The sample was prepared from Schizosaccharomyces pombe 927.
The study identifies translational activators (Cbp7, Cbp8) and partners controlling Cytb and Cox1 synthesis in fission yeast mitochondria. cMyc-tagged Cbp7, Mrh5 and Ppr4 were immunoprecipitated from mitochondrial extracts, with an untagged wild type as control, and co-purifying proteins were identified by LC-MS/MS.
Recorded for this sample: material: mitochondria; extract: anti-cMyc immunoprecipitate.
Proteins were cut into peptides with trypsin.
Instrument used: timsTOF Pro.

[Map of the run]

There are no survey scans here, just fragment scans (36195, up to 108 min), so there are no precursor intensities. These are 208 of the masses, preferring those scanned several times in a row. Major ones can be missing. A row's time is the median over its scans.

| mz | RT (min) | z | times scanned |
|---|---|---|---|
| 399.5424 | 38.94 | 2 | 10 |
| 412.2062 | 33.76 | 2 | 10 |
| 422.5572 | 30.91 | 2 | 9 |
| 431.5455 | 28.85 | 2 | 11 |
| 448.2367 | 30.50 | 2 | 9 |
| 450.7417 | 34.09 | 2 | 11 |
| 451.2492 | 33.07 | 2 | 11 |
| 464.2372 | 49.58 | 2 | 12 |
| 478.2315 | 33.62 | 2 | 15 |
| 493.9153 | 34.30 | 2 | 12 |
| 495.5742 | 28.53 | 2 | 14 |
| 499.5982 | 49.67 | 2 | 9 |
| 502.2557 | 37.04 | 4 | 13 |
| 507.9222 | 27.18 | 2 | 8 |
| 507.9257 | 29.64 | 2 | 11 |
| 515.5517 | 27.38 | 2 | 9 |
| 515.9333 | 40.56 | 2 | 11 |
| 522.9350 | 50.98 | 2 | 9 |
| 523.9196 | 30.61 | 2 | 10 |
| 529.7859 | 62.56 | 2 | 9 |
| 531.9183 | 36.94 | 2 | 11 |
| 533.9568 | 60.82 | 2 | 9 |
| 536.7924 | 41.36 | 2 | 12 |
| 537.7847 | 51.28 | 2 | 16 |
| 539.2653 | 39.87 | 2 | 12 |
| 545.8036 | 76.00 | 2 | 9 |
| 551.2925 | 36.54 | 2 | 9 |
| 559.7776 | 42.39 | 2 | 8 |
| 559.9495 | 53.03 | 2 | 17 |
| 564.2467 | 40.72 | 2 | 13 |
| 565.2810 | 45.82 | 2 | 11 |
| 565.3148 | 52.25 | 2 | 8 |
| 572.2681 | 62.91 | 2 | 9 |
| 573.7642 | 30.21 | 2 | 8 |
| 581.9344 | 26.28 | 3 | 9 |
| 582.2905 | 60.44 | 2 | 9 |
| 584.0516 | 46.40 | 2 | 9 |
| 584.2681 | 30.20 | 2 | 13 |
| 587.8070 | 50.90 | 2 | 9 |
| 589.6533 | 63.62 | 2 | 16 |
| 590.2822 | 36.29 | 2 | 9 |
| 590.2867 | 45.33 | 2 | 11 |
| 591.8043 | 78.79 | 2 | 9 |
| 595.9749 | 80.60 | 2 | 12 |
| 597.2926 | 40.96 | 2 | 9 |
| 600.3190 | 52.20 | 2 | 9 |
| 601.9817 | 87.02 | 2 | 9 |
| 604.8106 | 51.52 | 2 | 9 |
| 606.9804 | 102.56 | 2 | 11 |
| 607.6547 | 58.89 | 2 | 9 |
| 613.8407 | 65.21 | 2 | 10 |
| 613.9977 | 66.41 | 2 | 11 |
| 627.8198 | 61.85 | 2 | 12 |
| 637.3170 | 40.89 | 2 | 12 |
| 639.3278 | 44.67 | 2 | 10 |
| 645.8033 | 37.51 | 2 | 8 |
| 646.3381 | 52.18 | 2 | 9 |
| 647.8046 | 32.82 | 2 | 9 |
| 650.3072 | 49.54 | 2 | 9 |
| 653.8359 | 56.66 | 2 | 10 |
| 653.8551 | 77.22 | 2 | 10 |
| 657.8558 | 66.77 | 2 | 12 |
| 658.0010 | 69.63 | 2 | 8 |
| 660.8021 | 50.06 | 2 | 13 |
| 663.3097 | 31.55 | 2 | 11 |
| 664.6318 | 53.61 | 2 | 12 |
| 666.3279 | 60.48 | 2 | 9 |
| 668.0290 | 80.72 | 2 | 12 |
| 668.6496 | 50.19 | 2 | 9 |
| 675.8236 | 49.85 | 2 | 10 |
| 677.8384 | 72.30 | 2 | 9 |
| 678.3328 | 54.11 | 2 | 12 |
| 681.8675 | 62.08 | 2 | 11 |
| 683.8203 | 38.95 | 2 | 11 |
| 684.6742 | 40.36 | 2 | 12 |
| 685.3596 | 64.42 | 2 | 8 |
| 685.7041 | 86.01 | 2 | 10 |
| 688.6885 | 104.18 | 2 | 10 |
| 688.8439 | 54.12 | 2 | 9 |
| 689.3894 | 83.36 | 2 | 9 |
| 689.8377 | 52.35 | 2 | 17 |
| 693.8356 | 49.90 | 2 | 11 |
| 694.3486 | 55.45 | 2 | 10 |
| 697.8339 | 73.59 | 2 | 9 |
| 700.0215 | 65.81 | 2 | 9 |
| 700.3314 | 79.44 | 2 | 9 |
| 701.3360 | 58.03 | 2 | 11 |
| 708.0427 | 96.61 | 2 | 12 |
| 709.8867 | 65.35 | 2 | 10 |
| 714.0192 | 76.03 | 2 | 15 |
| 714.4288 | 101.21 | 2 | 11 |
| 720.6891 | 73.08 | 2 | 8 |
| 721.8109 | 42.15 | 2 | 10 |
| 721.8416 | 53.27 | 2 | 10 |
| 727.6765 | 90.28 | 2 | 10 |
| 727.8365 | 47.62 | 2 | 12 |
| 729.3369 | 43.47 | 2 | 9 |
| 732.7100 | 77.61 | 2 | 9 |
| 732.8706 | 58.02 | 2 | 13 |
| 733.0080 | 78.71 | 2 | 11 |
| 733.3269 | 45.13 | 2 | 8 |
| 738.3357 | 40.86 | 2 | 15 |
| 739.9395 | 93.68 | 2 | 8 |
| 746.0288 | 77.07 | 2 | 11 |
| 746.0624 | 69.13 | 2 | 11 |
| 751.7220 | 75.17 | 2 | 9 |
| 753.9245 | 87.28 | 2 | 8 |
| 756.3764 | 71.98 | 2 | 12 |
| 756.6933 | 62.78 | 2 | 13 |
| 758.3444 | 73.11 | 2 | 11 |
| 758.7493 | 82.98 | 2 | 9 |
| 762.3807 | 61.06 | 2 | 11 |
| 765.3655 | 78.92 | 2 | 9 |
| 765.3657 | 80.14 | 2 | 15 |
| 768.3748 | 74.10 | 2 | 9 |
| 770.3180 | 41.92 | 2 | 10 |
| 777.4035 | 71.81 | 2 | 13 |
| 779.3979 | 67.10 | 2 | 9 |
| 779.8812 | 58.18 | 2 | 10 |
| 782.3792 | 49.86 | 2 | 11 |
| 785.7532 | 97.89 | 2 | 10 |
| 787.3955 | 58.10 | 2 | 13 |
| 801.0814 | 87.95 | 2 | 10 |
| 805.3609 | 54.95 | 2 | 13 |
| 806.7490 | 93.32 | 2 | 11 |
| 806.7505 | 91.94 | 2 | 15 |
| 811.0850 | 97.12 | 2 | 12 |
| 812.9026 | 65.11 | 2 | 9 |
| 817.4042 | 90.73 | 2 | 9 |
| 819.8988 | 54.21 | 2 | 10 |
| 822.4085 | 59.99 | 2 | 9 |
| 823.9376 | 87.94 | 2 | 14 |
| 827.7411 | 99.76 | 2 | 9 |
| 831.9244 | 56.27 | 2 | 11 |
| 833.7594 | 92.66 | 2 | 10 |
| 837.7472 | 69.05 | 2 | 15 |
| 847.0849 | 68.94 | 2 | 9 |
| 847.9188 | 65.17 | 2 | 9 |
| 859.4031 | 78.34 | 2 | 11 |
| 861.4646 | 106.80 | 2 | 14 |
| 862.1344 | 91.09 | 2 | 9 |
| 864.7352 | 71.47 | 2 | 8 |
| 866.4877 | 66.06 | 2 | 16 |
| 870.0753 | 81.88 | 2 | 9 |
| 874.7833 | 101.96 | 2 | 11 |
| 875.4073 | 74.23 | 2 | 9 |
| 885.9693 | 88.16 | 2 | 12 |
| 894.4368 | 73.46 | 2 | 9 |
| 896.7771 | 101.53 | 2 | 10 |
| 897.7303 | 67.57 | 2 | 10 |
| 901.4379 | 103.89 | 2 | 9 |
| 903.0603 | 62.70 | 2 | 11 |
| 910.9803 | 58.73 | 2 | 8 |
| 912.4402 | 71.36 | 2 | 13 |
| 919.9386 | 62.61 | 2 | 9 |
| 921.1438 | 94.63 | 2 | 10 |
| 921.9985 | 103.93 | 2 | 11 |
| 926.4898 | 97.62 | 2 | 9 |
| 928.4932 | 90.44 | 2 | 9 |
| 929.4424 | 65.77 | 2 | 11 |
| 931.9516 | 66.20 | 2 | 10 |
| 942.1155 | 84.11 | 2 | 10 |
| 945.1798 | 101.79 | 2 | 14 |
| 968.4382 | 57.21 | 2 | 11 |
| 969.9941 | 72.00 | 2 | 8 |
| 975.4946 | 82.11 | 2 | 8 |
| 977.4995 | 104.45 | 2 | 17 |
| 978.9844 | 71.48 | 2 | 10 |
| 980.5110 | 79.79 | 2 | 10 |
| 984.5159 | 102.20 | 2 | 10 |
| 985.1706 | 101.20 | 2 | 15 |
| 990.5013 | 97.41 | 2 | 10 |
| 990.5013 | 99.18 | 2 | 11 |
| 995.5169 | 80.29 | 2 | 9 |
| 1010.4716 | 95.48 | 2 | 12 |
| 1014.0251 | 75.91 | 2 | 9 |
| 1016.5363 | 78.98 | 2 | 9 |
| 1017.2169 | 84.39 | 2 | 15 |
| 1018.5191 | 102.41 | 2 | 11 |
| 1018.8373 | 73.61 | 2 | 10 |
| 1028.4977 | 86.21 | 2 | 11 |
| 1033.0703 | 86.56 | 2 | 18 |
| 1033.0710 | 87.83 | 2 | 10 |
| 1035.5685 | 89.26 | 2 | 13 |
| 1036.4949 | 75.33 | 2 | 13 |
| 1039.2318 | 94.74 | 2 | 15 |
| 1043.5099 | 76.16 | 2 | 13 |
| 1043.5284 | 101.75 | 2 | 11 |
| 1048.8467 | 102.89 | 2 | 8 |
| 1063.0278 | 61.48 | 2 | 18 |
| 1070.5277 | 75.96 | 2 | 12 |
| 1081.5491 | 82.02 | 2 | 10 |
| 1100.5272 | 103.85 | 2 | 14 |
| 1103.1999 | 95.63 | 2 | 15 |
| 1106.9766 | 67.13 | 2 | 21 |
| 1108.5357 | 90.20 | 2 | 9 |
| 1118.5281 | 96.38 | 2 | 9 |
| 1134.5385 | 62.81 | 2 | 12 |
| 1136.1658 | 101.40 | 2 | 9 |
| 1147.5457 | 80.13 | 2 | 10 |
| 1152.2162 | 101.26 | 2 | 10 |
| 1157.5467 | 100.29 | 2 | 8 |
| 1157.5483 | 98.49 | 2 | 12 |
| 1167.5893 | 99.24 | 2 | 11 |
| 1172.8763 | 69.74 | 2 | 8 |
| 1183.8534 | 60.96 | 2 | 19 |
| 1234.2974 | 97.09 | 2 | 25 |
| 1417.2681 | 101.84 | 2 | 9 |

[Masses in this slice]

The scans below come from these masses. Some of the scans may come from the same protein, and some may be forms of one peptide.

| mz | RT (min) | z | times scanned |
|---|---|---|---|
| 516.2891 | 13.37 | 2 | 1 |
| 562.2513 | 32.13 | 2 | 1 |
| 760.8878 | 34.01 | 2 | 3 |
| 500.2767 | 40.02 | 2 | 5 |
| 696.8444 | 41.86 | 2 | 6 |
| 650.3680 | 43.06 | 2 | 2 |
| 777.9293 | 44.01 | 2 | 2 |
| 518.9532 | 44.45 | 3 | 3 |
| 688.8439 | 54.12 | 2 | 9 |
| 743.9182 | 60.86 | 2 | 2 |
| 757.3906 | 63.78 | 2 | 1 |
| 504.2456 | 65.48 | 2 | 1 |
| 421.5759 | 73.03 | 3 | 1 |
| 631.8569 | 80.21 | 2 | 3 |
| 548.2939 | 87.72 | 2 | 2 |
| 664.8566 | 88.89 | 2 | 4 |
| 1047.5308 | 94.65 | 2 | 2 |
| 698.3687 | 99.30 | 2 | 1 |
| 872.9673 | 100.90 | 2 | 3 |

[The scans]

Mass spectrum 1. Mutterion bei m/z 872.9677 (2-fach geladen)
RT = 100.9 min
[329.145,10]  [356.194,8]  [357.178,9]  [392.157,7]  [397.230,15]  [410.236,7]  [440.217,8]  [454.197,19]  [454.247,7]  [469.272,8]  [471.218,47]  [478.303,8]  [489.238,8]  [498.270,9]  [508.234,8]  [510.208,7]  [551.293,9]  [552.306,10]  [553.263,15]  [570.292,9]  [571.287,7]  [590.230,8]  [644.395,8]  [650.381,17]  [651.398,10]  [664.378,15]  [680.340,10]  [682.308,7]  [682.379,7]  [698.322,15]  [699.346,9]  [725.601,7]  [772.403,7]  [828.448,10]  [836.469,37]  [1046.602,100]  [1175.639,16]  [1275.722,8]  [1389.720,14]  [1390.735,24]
Peak labels: y9 = 1046.60; b5 = 471.22; y7 = 836.47; b5-NH3 = 454.20; y6 = 650.38; y10 = 1175.64; b6-NH3 = 553.26; y12 = 1389.72; int NVD = 329.15; y15-H2O(2+) = 828.45; b6 = 570.29; y4 = 478.30; b4 = 356.19; b7-NH3 = 682.31
Potential peptides:
#1 AANVDVEPIWATIFAK (confidence 0.90)
Protein: Large ribosomal subunit protein P1B (rpp102, P17477) (or a close relative)

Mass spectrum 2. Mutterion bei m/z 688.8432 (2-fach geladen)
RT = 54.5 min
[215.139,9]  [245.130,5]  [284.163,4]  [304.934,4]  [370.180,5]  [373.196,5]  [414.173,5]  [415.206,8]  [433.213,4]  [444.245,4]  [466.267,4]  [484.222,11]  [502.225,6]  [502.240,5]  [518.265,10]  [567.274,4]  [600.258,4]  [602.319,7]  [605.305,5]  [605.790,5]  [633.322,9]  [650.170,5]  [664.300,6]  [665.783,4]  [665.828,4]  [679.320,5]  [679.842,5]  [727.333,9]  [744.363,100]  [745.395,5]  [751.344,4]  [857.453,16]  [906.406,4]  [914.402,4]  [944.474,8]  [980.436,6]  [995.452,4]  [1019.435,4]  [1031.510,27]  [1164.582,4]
Peak labels: y7 = 744.36; y10 = 1031.51; y8 = 857.45; y5 = 518.27; y7-NH3 = 727.33; b2 = 215.14; b6 = 633.32; b4-H2O = 415.21; y9 = 944.47; parent-H2O(2+) = 679.84; int LM = 245.13; b5-H2O = 502.24; b4 = 433.21
Potential peptides:
#1 TLMSSIPEQSGAR (confidence 0.99)
Protein: Probable NADH-ubiquinone oxidoreductase C947.15c, mitochondrial (SPBC947.15c, O43090)

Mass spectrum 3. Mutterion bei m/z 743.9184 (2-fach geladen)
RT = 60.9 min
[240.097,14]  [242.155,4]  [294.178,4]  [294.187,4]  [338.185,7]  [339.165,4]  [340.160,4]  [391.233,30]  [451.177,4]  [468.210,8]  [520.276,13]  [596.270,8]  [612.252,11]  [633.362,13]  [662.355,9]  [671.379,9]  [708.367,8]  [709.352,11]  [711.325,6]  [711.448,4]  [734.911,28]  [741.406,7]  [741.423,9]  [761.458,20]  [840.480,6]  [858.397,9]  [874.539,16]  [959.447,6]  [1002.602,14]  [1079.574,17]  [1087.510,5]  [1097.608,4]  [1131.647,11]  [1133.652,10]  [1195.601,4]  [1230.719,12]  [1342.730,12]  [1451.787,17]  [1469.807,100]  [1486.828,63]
Peak labels: parent = 1486.83; y3 = 391.23; parent-H2O(2+) = 734.91; y6 = 761.46; b9-NH3 = 1079.57; y7 = 874.54; b2-NH3 = 240.10; y8 = 1002.60; y5 = 633.36; y4 = 520.28; y10 = 1230.72; y9 = 1131.65; b6-NH3 = 709.35; b11-NH3(2+) = 662.36; y11-NH3(2+) = 671.38; b5-NH3 = 596.27; b4-NH3 = 468.21; b6-H2O = 708.37; b3-H2O = 338.19; y2 = 294.18; b3-NH3 = 339.17
Potential peptides:
#1 QQVEQLKLEPFK (confidence 0.99)
Protein: Probable NADH-ubiquinone oxidoreductase C947.15c, mitochondrial (SPBC947.15c, O43090)

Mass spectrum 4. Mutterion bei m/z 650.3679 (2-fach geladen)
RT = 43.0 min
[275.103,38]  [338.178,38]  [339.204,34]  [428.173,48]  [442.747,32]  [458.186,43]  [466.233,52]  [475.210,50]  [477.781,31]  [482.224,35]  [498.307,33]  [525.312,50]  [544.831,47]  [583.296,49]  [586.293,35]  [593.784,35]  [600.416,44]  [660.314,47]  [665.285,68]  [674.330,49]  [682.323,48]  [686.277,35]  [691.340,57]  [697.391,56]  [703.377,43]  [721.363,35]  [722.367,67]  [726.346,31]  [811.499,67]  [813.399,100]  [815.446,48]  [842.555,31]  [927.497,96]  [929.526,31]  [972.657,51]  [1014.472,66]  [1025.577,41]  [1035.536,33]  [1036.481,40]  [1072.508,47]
Peak labels: b6-H2O = 682.32; y5 = 600.42; b4 = 458.19; b9 = 1025.58; b5 = 586.29; y8-NH3(2+) = 477.78; y7 = 842.56
Potential peptides:
#1 DVNEKNLIVQK (confidence 0.99)
Protein: Probable NADH-ubiquinone oxidoreductase C947.15c, mitochondrial (SPBC947.15c, O43090)

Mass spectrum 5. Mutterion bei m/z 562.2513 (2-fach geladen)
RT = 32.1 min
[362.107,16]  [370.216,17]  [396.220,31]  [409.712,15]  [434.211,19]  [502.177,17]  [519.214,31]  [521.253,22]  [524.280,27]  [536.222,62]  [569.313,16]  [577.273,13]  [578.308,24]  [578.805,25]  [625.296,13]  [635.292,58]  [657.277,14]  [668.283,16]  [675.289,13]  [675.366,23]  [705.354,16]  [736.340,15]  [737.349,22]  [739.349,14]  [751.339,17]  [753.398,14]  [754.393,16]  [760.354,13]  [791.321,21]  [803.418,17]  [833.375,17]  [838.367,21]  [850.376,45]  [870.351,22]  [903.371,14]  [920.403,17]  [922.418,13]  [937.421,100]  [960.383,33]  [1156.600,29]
Peak labels: y8 = 937.42; y4 = 536.22; y5 = 635.29; y7 = 850.38; y8-NH3 = 920.40; y6 = 736.34
Potential peptides:
#1 WSNTVNSC[Carbamidomethyl]R (confidence 0.99)
Protein: Inositol phosphoceramide mannosyltransferase 1 (imt1, O14084)

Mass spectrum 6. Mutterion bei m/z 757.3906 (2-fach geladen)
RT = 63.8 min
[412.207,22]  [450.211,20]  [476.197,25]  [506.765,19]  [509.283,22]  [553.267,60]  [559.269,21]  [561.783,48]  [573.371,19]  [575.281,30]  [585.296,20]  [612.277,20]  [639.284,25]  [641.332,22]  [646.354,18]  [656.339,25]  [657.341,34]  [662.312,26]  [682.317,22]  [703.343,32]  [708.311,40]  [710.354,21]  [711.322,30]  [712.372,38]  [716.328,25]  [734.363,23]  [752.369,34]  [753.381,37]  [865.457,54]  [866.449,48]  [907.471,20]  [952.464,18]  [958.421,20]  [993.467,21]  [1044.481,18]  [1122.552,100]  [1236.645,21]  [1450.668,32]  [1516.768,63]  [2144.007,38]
Peak labels: b11 = 1122.55; b11-NH3(2+) = 553.27; b9 = 865.46; b11(2+) = 561.78; b8 = 752.37; b8-H2O = 734.36
Potential peptides:
#1 GIAASHSQIQELYP (confidence 0.60)
#2 something unlisted (confidence 0.40)
Protein: Inositol phosphoceramide mannosyltransferase 1 (imt1, O14084), if the peptide is right

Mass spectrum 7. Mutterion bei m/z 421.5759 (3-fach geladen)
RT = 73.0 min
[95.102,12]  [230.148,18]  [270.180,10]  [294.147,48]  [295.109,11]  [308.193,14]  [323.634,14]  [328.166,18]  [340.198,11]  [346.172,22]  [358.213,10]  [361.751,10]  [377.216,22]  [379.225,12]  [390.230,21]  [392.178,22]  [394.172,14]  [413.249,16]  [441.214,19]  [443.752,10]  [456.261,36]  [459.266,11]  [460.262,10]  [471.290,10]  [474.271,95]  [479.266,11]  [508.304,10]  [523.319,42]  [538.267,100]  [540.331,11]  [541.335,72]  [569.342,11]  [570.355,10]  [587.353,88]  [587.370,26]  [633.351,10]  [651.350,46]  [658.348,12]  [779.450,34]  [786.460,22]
Peak labels: y4 = 538.27; y4-CH4SO = 474.27; y5-CH4SO = 587.35; y2 = 294.15; y5 = 651.35; y6 = 779.45; y3-CH4SO = 377.22; y6(2+) = 390.23; y3 = 441.21; y2-CH4SO = 230.15; int LPF = 358.21
Potential peptides:
#1 AIADLKLPFM[Oxidation]K (confidence 0.75)
#2 something unlisted (confidence 0.25)
Protein: Probable NADH-ubiquinone oxidoreductase C947.15c, mitochondrial (SPBC947.15c, O43090), if the peptide is right

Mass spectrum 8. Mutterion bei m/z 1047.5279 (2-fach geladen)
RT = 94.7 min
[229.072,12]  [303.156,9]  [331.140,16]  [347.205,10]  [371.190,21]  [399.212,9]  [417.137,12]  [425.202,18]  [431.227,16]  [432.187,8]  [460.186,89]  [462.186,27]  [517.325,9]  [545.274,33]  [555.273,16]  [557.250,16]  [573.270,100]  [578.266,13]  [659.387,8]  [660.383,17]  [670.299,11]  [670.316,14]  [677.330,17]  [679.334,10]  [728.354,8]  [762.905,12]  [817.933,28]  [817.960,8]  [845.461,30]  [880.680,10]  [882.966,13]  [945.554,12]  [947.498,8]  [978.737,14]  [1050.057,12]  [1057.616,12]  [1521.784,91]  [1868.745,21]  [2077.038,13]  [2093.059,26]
Peak labels: b5 = 573.27; y14 = 1521.78; b4 = 460.19; a5 = 545.27; y8 = 845.46; y15(2+) = 817.93; int QEI = 371.19; int PYGM[Oxidation]LV = 677.33; int IPYG = 431.23; b3 = 331.14; b6 = 670.32; int PYGM[Oxidation]L = 578.27; y10 = 1057.62; y3 = 347.21; a4 = 432.19; y7 = 659.39
Potential peptides:
#1 AMQEIPYGM[Oxidation]LVWAAGITAR (confidence 0.90)
Protein: Probable NADH-ubiquinone oxidoreductase C947.15c, mitochondrial (SPBC947.15c, O43090)

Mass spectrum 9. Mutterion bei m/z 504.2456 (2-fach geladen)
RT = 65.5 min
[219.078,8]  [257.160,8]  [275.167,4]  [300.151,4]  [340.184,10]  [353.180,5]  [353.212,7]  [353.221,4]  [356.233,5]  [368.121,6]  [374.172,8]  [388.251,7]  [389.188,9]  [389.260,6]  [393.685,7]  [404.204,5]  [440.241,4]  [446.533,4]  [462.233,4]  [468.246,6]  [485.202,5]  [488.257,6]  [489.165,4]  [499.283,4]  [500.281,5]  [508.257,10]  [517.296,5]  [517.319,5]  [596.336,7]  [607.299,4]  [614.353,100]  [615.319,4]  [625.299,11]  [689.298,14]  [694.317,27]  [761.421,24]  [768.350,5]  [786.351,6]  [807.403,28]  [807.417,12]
Peak labels: y5 = 614.35; y6 = 761.42; int PEL = 340.18; int FPE = 374.17; a2 = 219.08; y2-H2O = 257.16; y3 = 388.25; y5-H2O = 596.34; int PELQ = 468.25; y4 = 517.30; y4-NH3 = 500.28; y2 = 275.17; y4-H2O = 499.28
Potential peptides:
#1 DMFPELQK (confidence 0.99)
Protein: Probable NADH-ubiquinone oxidoreductase C947.15c, mitochondrial (SPBC947.15c, O43090)

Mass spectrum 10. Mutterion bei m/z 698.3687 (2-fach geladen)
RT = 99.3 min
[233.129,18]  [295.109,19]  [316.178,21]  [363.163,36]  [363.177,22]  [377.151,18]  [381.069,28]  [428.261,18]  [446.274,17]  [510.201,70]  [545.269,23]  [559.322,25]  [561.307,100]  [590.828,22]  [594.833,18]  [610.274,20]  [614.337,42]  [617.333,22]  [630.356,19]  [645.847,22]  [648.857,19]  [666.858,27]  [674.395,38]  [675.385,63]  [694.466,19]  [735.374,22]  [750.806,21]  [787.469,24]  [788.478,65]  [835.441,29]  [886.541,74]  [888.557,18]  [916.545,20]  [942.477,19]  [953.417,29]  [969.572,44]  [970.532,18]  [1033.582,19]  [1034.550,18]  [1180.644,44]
Peak labels: y4 = 561.31; y7 = 886.54; b4 = 510.20; y8-CH4SO = 969.57; y9 = 1180.64; y5 = 674.40; b3 = 363.16; b7 = 835.44; y6 = 787.47; b5-CH4SO = 545.27; y10-H2O(2+) = 645.85; y9(2+) = 590.83; y8 = 1033.58; int FM[Oxidation] = 295.11; y3 = 446.27
Potential peptides:
#1 SQFM[Oxidation]VLIDWLK (confidence 0.99)
Protein: Probable NADH-ubiquinone oxidoreductase C947.15c, mitochondrial (SPBC947.15c, O43090)

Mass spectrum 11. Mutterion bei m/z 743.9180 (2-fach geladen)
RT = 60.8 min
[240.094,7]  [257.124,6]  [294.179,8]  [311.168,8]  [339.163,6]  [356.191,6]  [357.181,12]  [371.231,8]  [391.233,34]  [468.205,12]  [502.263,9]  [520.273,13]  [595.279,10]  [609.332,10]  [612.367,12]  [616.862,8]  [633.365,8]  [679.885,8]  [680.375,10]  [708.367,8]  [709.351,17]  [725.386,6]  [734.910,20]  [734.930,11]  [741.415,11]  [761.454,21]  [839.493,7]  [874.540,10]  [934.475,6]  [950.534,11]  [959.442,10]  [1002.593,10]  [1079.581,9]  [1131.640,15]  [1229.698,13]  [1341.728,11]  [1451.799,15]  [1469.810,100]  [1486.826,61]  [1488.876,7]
The same precursor as scan 3 and at about the same time. Recurring here: that scan's y2, y3, y4, y5, y6, y7, y8 and y9.
Peak labels: parent = 1486.83; y3 = 391.23; y6 = 761.45; parent-H2O(2+) = 734.91; b6-NH3 = 709.35; y9 = 1131.64; y4 = 520.27; b4-NH3 = 468.21; y11-NH3 = 1341.73; b8-NH3 = 950.53; b5-H2O = 595.28; y7 = 874.54; y8 = 1002.59; y4-H2O = 502.26; b9-NH3 = 1079.58; y5 = 633.37; int KLE = 371.23; y2 = 294.18; b6-H2O = 708.37; y11(2+) = 679.89; b2-NH3 = 240.09; b3-NH3 = 339.16; b2 = 257.12; b3 = 356.19
Potential peptides:
#1 QQVEQLKLEPFK (confidence 0.99)
Protein: Probable NADH-ubiquinone oxidoreductase C947.15c, mitochondrial (SPBC947.15c, O43090)

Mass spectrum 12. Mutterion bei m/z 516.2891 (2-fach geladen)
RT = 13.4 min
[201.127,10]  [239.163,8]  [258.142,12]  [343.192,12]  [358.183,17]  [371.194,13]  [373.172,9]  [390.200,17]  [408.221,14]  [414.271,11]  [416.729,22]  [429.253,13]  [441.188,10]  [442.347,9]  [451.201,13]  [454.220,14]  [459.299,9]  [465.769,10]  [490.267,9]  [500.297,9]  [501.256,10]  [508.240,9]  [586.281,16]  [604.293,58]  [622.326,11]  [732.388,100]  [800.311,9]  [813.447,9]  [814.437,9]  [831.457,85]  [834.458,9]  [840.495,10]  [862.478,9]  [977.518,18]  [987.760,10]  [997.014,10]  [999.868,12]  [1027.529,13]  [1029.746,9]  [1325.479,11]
Peak labels: y6 = 732.39; y7 = 831.46; y5 = 604.29; y6-NH3(2+) = 358.18; y3 = 390.20; y5-H2O = 586.28; y2-H2O = 258.14; y8(2+) = 465.77; y7-H2O = 813.45; y3-NH3 = 373.17; y7-NH3 = 814.44
Potential peptides:
#1 TVVKDVNEK (confidence 0.99)
Protein: Probable NADH-ubiquinone oxidoreductase C947.15c, mitochondrial (SPBC947.15c, O43090)

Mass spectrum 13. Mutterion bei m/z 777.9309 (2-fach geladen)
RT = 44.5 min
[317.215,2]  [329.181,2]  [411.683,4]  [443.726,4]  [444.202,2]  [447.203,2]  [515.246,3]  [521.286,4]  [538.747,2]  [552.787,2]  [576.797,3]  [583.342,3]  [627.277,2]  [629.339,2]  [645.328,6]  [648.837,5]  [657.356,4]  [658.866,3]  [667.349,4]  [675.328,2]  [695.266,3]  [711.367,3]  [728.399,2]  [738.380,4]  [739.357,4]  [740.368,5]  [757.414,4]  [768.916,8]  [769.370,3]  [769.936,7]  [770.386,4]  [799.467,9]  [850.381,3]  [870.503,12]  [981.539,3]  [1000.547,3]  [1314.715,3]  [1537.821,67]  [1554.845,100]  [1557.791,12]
Peak labels: parent = 1554.85; y9 = 870.50; y8 = 799.47; parent-H2O(2+) = 768.92; y13-NH3(2+) = 648.84; b7-NH3 = 739.36; b7-H2O = 738.38; b6-H2O = 667.35; y13(2+) = 657.36; y10-H2O = 981.54; y3 = 317.22
Potential peptides:
#1 QLGEKEAPSQVAGLK (confidence 0.90)
Protein: Probable NADH-ubiquinone oxidoreductase C947.15c, mitochondrial (SPBC947.15c, O43090)

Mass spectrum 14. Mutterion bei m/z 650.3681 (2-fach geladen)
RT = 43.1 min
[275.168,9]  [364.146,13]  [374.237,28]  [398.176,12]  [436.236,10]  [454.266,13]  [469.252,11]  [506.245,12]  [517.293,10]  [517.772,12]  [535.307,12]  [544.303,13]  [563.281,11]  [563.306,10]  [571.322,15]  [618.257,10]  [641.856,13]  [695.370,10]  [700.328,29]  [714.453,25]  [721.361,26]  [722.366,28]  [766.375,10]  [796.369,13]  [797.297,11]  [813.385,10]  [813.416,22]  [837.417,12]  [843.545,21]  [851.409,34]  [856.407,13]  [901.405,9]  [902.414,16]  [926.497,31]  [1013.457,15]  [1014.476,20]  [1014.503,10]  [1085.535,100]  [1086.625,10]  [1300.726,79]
Peak labels: b8 = 926.50; b6 = 700.33; y3 = 374.24; y6 = 714.45; b7 = 813.42; parent-NH3(2+) = 641.86; y2 = 275.17
Potential peptides:
#1 DVNEKNLIVQK (confidence 0.99)
Protein: Probable NADH-ubiquinone oxidoreductase C947.15c, mitochondrial (SPBC947.15c, O43090)

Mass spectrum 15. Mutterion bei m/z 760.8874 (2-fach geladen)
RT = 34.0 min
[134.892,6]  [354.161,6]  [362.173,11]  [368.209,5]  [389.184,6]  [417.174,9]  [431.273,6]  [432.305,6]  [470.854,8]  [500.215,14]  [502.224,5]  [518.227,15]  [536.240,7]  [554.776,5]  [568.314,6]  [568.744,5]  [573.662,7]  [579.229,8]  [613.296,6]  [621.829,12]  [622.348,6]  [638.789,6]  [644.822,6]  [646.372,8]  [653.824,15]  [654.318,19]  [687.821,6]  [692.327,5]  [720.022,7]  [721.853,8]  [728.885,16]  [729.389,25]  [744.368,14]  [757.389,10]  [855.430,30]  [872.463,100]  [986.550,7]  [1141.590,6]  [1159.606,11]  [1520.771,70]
Peak labels: y8 = 872.46; parent = 1520.77; y8-NH3 = 855.43; y12(2+) = 653.82; b5-H2O = 518.23; y12-CH4SO(2+) = 621.83; b3 = 362.17; y11 = 1159.61; y7-H2O = 757.39; y6 = 646.37; b5 = 536.24; y4 = 431.27; y11-H2O = 1141.59; y12-H2O(2+) = 644.82
Potential peptides:
#1 TLM[Oxidation]SSIPEQSGARK (confidence 0.90)
Protein: Probable NADH-ubiquinone oxidoreductase C947.15c, mitochondrial (SPBC947.15c, O43090)

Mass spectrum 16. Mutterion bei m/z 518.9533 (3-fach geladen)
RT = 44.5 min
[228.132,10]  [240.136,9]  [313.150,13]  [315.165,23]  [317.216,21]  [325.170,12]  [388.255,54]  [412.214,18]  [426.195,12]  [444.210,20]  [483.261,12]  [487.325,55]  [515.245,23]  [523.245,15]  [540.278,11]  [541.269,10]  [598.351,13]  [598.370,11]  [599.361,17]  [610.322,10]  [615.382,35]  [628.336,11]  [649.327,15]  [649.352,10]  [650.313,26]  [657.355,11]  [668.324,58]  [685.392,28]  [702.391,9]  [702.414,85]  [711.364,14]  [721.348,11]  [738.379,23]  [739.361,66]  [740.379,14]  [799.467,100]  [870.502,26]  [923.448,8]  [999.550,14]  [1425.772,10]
Same neutral mass as scan 13, at another charge and at about the same time. Shared peaks include scan 13's y3, y8, y9 and y13(2+).
Peak labels: y8 = 799.47; y7 = 702.41; b7-NH3 = 739.36; b6-NH3 = 668.32; y5 = 487.33; y4 = 388.26; y6 = 615.38; y7-NH3 = 685.39; y9 = 870.50; b7-H2O = 738.38; int GEK = 315.17; y3 = 317.22; int GEKE = 444.21; y10 = 999.55; y6-NH3 = 598.35; int PSQ = 313.15; y13(2+) = 657.36; int PSQVAG = 540.28; b9-NH3 = 923.45
Potential peptides:
#1 QLGEKEAPSQVAGLK (confidence 0.99)
Protein: Probable NADH-ubiquinone oxidoreductase C947.15c, mitochondrial (SPBC947.15c, O43090)

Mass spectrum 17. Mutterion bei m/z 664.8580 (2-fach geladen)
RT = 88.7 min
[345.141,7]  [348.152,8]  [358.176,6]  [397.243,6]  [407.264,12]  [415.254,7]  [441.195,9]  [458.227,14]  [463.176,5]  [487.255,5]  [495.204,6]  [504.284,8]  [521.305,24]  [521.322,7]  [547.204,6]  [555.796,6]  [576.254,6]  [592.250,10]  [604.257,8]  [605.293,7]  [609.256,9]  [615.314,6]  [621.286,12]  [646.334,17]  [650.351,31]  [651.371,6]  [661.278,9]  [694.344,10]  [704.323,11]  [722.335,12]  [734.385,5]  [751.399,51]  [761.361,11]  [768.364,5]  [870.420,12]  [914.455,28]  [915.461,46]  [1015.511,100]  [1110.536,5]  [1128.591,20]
Peak labels: y8 = 1015.51; y6 = 751.40; y5 = 650.35; y7 = 914.46; y4 = 521.31; y9 = 1128.59; int TENL = 458.23; y3 = 407.26; y4-NH3 = 504.28; int TEN = 345.14; b4 = 415.25; b4-H2O = 397.24; y9-H2O(2+) = 555.80; int TYTE = 495.20
Potential peptides:
#1 SLITYTENLFK (confidence 0.99)
Protein: Probable NADH-ubiquinone oxidoreductase C947.15c, mitochondrial (SPBC947.15c, O43090)

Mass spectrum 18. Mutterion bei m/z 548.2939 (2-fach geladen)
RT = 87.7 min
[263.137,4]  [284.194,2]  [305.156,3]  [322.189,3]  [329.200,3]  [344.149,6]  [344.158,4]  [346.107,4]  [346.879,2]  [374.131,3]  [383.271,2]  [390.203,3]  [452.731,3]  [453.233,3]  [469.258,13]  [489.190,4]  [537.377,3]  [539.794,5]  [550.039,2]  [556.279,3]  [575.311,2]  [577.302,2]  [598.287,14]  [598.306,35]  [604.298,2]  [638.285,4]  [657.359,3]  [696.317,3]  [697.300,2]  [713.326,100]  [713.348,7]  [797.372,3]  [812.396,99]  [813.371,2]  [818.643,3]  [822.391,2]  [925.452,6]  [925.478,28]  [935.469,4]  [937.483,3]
Peak labels: y5 = 713.33; y6 = 812.40; y4 = 598.31; y7 = 925.48; y3 = 469.26; int VDE = 344.15; y2 = 322.19; y2-NH3 = 305.16; b3 = 284.19; b4 = 383.27
Potential peptides:
#1 GLIVDEFFR (confidence 0.99)
Protein: Probable NADH-ubiquinone oxidoreductase C947.15c, mitochondrial (SPBC947.15c, O43090)

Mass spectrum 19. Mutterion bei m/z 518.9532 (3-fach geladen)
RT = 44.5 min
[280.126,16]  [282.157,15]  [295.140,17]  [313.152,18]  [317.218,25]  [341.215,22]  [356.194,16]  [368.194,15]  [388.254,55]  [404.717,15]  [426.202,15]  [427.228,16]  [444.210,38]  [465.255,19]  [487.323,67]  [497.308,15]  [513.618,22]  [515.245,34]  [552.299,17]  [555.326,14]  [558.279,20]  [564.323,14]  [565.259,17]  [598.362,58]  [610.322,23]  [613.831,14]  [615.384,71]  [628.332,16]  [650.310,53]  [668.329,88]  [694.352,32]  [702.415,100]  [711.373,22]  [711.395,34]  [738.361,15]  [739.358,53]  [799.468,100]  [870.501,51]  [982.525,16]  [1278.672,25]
Same precursor as scan 16 and at about the same time. Shared peaks include that scan's y3, y4, y5, y6, y7, y8 and y9.
Peak labels: y7 = 702.42; y8 = 799.47; b6-NH3 = 668.33; y6 = 615.38; y5 = 487.32; y6-NH3 = 598.36; y4 = 388.25; b7-NH3 = 739.36; y9 = 870.50; int GEKE = 444.21; y3 = 317.22; int PSQ = 313.15; int PSQ-H2O = 295.14; int QVAG = 356.19; y10-NH3 = 982.53; b8(2+) = 427.23; y11-H2O(2+) = 555.33; y11(2+) = 564.32
Potential peptides:
#1 QLGEKEAPSQVAGLK (confidence 0.99)
Protein: Probable NADH-ubiquinone oxidoreductase C947.15c, mitochondrial (SPBC947.15c, O43090)

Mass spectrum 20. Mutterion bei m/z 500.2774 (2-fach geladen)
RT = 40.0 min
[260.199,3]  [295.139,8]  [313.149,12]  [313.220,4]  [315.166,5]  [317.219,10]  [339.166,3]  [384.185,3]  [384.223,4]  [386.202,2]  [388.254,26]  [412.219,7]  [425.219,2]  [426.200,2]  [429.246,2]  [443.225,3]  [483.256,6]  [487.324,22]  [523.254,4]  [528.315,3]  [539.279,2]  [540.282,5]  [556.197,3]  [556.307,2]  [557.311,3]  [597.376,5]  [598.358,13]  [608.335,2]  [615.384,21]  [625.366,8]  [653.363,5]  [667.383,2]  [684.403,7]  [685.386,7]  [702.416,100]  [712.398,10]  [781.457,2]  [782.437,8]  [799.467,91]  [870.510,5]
Relative to scan 19, the neutral mass is about 555.30 Da lighter. The peaks in common include scan 19's y3, y4, y5, y6, y7, y8 and y9.
Peak labels: y7 = 702.42; y8 = 799.47; y4 = 388.25; y5 = 487.32; y6 = 615.38; y6-NH3 = 598.36; int PSQ = 313.15; y3 = 317.22; int PSQ-H2O = 295.14; y8-NH3 = 782.44; int PSQV = 412.22; y7-H2O = 684.40; y7-NH3 = 685.39; int PSQVA = 483.26; y9 = 870.51; int PSQVAG = 540.28; int SQV = 315.17; int APSQ = 384.19; y2 = 260.20; y8-H2O = 781.46; int SQVA = 386.20
Potential peptides:
#1 EAPSQVAGLK (confidence 0.99)
Protein: Probable NADH-ubiquinone oxidoreductase C947.15c, mitochondrial (SPBC947.15c, O43090)

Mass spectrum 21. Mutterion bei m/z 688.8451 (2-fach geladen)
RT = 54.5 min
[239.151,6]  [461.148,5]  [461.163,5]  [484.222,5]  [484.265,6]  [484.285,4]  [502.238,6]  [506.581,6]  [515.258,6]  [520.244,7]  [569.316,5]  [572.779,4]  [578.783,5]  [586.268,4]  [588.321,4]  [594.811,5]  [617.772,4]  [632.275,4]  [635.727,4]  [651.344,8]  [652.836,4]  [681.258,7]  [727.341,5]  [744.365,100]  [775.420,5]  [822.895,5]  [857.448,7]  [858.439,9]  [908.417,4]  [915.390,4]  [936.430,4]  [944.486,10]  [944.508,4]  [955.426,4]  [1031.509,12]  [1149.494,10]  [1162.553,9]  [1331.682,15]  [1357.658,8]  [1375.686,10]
The same precursor as scan 2 and at about the same time. Shared peaks include that scan's y7, y8, y9 and y10.
Peak labels: y7 = 744.37; y10 = 1031.51; y9 = 944.49; y11 = 1162.55; b5 = 520.24; y8 = 857.45; b5-H2O = 502.24; y7-NH3 = 727.34; y11-H2O(2+) = 572.78
Potential peptides:
#1 TLMSSIPEQSGAR (confidence 0.90)
Protein: Probable NADH-ubiquinone oxidoreductase C947.15c, mitochondrial (SPBC947.15c, O43090)

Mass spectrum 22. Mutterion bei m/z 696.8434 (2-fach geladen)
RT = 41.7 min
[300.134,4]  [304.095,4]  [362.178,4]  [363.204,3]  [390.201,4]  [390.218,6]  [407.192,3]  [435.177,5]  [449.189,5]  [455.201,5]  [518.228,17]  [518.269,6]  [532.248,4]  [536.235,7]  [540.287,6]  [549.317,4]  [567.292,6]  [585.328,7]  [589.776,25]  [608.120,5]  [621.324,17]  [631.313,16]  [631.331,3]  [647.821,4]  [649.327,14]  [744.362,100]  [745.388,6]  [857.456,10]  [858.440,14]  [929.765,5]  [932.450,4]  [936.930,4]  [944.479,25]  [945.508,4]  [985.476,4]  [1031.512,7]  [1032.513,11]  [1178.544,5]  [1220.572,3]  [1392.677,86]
Relative to scan 21, the neutral mass is about 16.00 Da heavier. The peaks in common include scan 21's y7, y8, y9 and y10. Shifted by that mass: that scan's b5 to 536.24, y11 to 1178.54.
Peak labels: y7 = 744.36; parent = 1392.68; y11(2+) = 589.78; y9 = 944.48; a6 = 621.32; b5-H2O = 518.23; b6-H2O = 631.31; b6 = 649.33; y8 = 857.46; b5 = 536.24; y10 = 1031.51; b6-CH4SO = 585.33; y5 = 518.27; y11 = 1178.54; b3 = 362.18; b9-H2O = 985.48
Potential peptides:
#1 TLM[Oxidation]SSIPEQSGAR (confidence 0.99)
Protein: Probable NADH-ubiquinone oxidoreductase C947.15c, mitochondrial (SPBC947.15c, O43090)

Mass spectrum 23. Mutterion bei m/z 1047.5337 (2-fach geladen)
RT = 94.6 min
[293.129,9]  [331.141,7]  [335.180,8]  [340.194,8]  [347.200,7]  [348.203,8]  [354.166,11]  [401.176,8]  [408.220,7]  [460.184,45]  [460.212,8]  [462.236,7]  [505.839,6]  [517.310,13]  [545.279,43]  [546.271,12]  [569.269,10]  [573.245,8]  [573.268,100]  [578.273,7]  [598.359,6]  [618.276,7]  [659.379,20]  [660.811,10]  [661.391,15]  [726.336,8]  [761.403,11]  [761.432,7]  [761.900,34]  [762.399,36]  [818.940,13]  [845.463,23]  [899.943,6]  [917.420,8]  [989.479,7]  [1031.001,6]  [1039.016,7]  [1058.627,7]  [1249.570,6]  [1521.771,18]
Same precursor as scan 8 and at about the same time. Shared peaks include that scan's b3, b4, b5, y3, y7, y8 and y14.
Peak labels: b5 = 573.27; b4 = 460.18; y8 = 845.46; y7 = 659.38; y14 = 1521.77; y5 = 517.31; int M[Oxidation]LVW = 546.27; y14(2+) = 761.40; y3 = 347.20; b3 = 331.14; parent-NH3(2+) = 1039.02
Potential peptides:
#1 AMQEIPYGM[Oxidation]LVWAAGITAR (confidence 0.90)
Protein: Probable NADH-ubiquinone oxidoreductase C947.15c, mitochondrial (SPBC947.15c, O43090)

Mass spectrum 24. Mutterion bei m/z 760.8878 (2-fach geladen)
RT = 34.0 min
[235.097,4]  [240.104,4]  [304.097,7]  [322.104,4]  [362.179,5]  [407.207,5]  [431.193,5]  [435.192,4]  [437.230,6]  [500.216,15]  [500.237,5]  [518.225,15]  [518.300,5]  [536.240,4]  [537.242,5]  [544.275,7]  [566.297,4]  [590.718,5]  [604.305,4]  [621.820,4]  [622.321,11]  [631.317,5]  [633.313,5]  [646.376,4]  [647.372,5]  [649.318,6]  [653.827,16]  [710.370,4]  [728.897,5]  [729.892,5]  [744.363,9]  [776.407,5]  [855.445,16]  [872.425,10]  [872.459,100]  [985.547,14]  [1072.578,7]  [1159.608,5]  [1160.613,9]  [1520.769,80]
Same precursor as scan 15 and at about the same time. The peaks in common include scan 15's b3, b5, y8, y11 and y12(2+).
Peak labels: y8 = 872.46; parent = 1520.77; y12(2+) = 653.83; b5-H2O = 518.23; y9 = 985.55; y10 = 1072.58; b6 = 649.32; y11 = 1159.61; b6-H2O = 631.32; parent-CH4SO(2+) = 728.90; y5 = 518.30; b3 = 362.18; b4-H2O = 431.19; int LM[Oxidation]SS = 435.19; b5 = 536.24; y13(2+) = 710.37
Potential peptides:
#1 TLM[Oxidation]SSIPEQSGARK (confidence 0.99)
Protein: Probable NADH-ubiquinone oxidoreductase C947.15c, mitochondrial (SPBC947.15c, O43090)

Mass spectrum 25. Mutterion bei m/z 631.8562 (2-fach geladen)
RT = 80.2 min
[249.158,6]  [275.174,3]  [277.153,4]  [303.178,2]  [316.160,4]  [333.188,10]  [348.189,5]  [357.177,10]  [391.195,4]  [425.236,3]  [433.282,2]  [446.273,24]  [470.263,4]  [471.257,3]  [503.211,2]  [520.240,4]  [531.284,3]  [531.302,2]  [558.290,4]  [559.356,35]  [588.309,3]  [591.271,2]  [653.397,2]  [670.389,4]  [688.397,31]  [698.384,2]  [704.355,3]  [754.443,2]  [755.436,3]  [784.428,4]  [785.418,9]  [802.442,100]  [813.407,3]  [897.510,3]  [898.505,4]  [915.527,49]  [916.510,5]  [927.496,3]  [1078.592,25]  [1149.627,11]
Peak labels: y7 = 802.44; y8 = 915.53; y5 = 559.36; y6 = 688.40; y9 = 1078.59; y4 = 446.27; y10 = 1149.63; y3 = 333.19; int LNE = 357.18; y7-NH3 = 785.42; int YL-CO = 249.16; b3 = 348.19; y8-NH3 = 898.51; int LNEL = 470.26; int YL = 277.15; y7-H2O = 784.43; y3-NH3 = 316.16; b5-NH3 = 558.29; int YLN = 391.20; int YLNE = 520.24; y6-H2O = 670.39; b6 = 704.36; y8-H2O = 897.51; y9-NH3(2+) = 531.28
Potential peptides:
#1 LAYLNELISAR (confidence 0.99)
Protein: Probable NADH-ubiquinone oxidoreductase C947.15c, mitochondrial (SPBC947.15c, O43090)

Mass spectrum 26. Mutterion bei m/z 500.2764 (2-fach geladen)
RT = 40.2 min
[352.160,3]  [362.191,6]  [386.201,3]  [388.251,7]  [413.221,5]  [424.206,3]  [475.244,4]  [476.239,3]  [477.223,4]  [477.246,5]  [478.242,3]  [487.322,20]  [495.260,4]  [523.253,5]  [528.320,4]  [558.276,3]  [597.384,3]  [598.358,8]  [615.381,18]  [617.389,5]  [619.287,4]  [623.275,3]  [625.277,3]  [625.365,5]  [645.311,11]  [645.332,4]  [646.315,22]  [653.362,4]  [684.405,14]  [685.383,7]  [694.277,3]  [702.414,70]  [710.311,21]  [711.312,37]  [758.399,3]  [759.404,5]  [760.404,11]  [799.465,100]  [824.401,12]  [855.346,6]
The same precursor as scan 20 and at about the same time. Recurring here: scan 20's y4, y5, y6, y7 and y8.
Peak labels: y8 = 799.47; y7 = 702.41; y5 = 487.32; y6 = 615.38; y7-H2O = 684.41; y6-NH3 = 598.36; y7-NH3 = 685.38; y4 = 388.25; int SQVA = 386.20
Potential peptides:
#1 EAPSQVAGLK (confidence 0.99)
Protein: Probable NADH-ubiquinone oxidoreductase C947.15c, mitochondrial (SPBC947.15c, O43090)

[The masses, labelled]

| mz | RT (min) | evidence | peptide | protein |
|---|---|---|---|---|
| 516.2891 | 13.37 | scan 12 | TVVKDVNEK | SPBC947.15c |
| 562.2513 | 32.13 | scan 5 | WSNTVNSC[Carbamidomethyl]R | imt1 |
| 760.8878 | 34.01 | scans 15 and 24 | TLM[Oxidation]SSIPEQSGARK | SPBC947.15c |
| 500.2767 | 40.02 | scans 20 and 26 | EAPSQVAGLK | SPBC947.15c |
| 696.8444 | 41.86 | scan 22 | TLM[Oxidation]SSIPEQSGAR | SPBC947.15c |
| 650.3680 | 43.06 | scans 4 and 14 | DVNEKNLIVQK | SPBC947.15c |
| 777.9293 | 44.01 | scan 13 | QLGEKEAPSQVAGLK | SPBC947.15c |
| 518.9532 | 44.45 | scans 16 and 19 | QLGEKEAPSQVAGLK | SPBC947.15c |
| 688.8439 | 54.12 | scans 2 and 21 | TLMSSIPEQSGAR | SPBC947.15c |
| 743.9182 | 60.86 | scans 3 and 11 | QQVEQLKLEPFK | SPBC947.15c |
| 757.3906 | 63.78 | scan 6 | GIAASHSQIQELYP (uncertain) | imt1, if the peptide is right |
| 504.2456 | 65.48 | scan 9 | DMFPELQK | SPBC947.15c |
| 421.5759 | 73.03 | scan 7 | AIADLKLPFM[Oxidation]K (uncertain) | SPBC947.15c, if the peptide is right |
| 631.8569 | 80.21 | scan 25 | LAYLNELISAR | SPBC947.15c |
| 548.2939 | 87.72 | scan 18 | GLIVDEFFR | SPBC947.15c |
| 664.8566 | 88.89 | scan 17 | SLITYTENLFK | SPBC947.15c |
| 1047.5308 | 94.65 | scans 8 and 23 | AMQEIPYGM[Oxidation]LVWAAGITAR | SPBC947.15c |
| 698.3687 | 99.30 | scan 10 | SQFM[Oxidation]VLIDWLK | SPBC947.15c |
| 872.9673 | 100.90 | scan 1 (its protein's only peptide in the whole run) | AANVDVEPIWATIFAK | rpp102 (or a close relative) (rests on one peptide) |

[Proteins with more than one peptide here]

- Scans 2, 3, 4, 8, 9, 10, 11, 12, 13, 14, 15, 16, 17, 18, 19, 20, 21, 22, 23, 24, 25 and 26: 13 peptides of Probable NADH-ubiquinone oxidoreductase C947.15c, mitochondrial (SPBC947.15c, O43090). These scans cover residues 283-290, 310-320, 330-344, 352-370, 375-397, 452-478 and 519-540 of its 551 residues. Scan 7 may belong here too.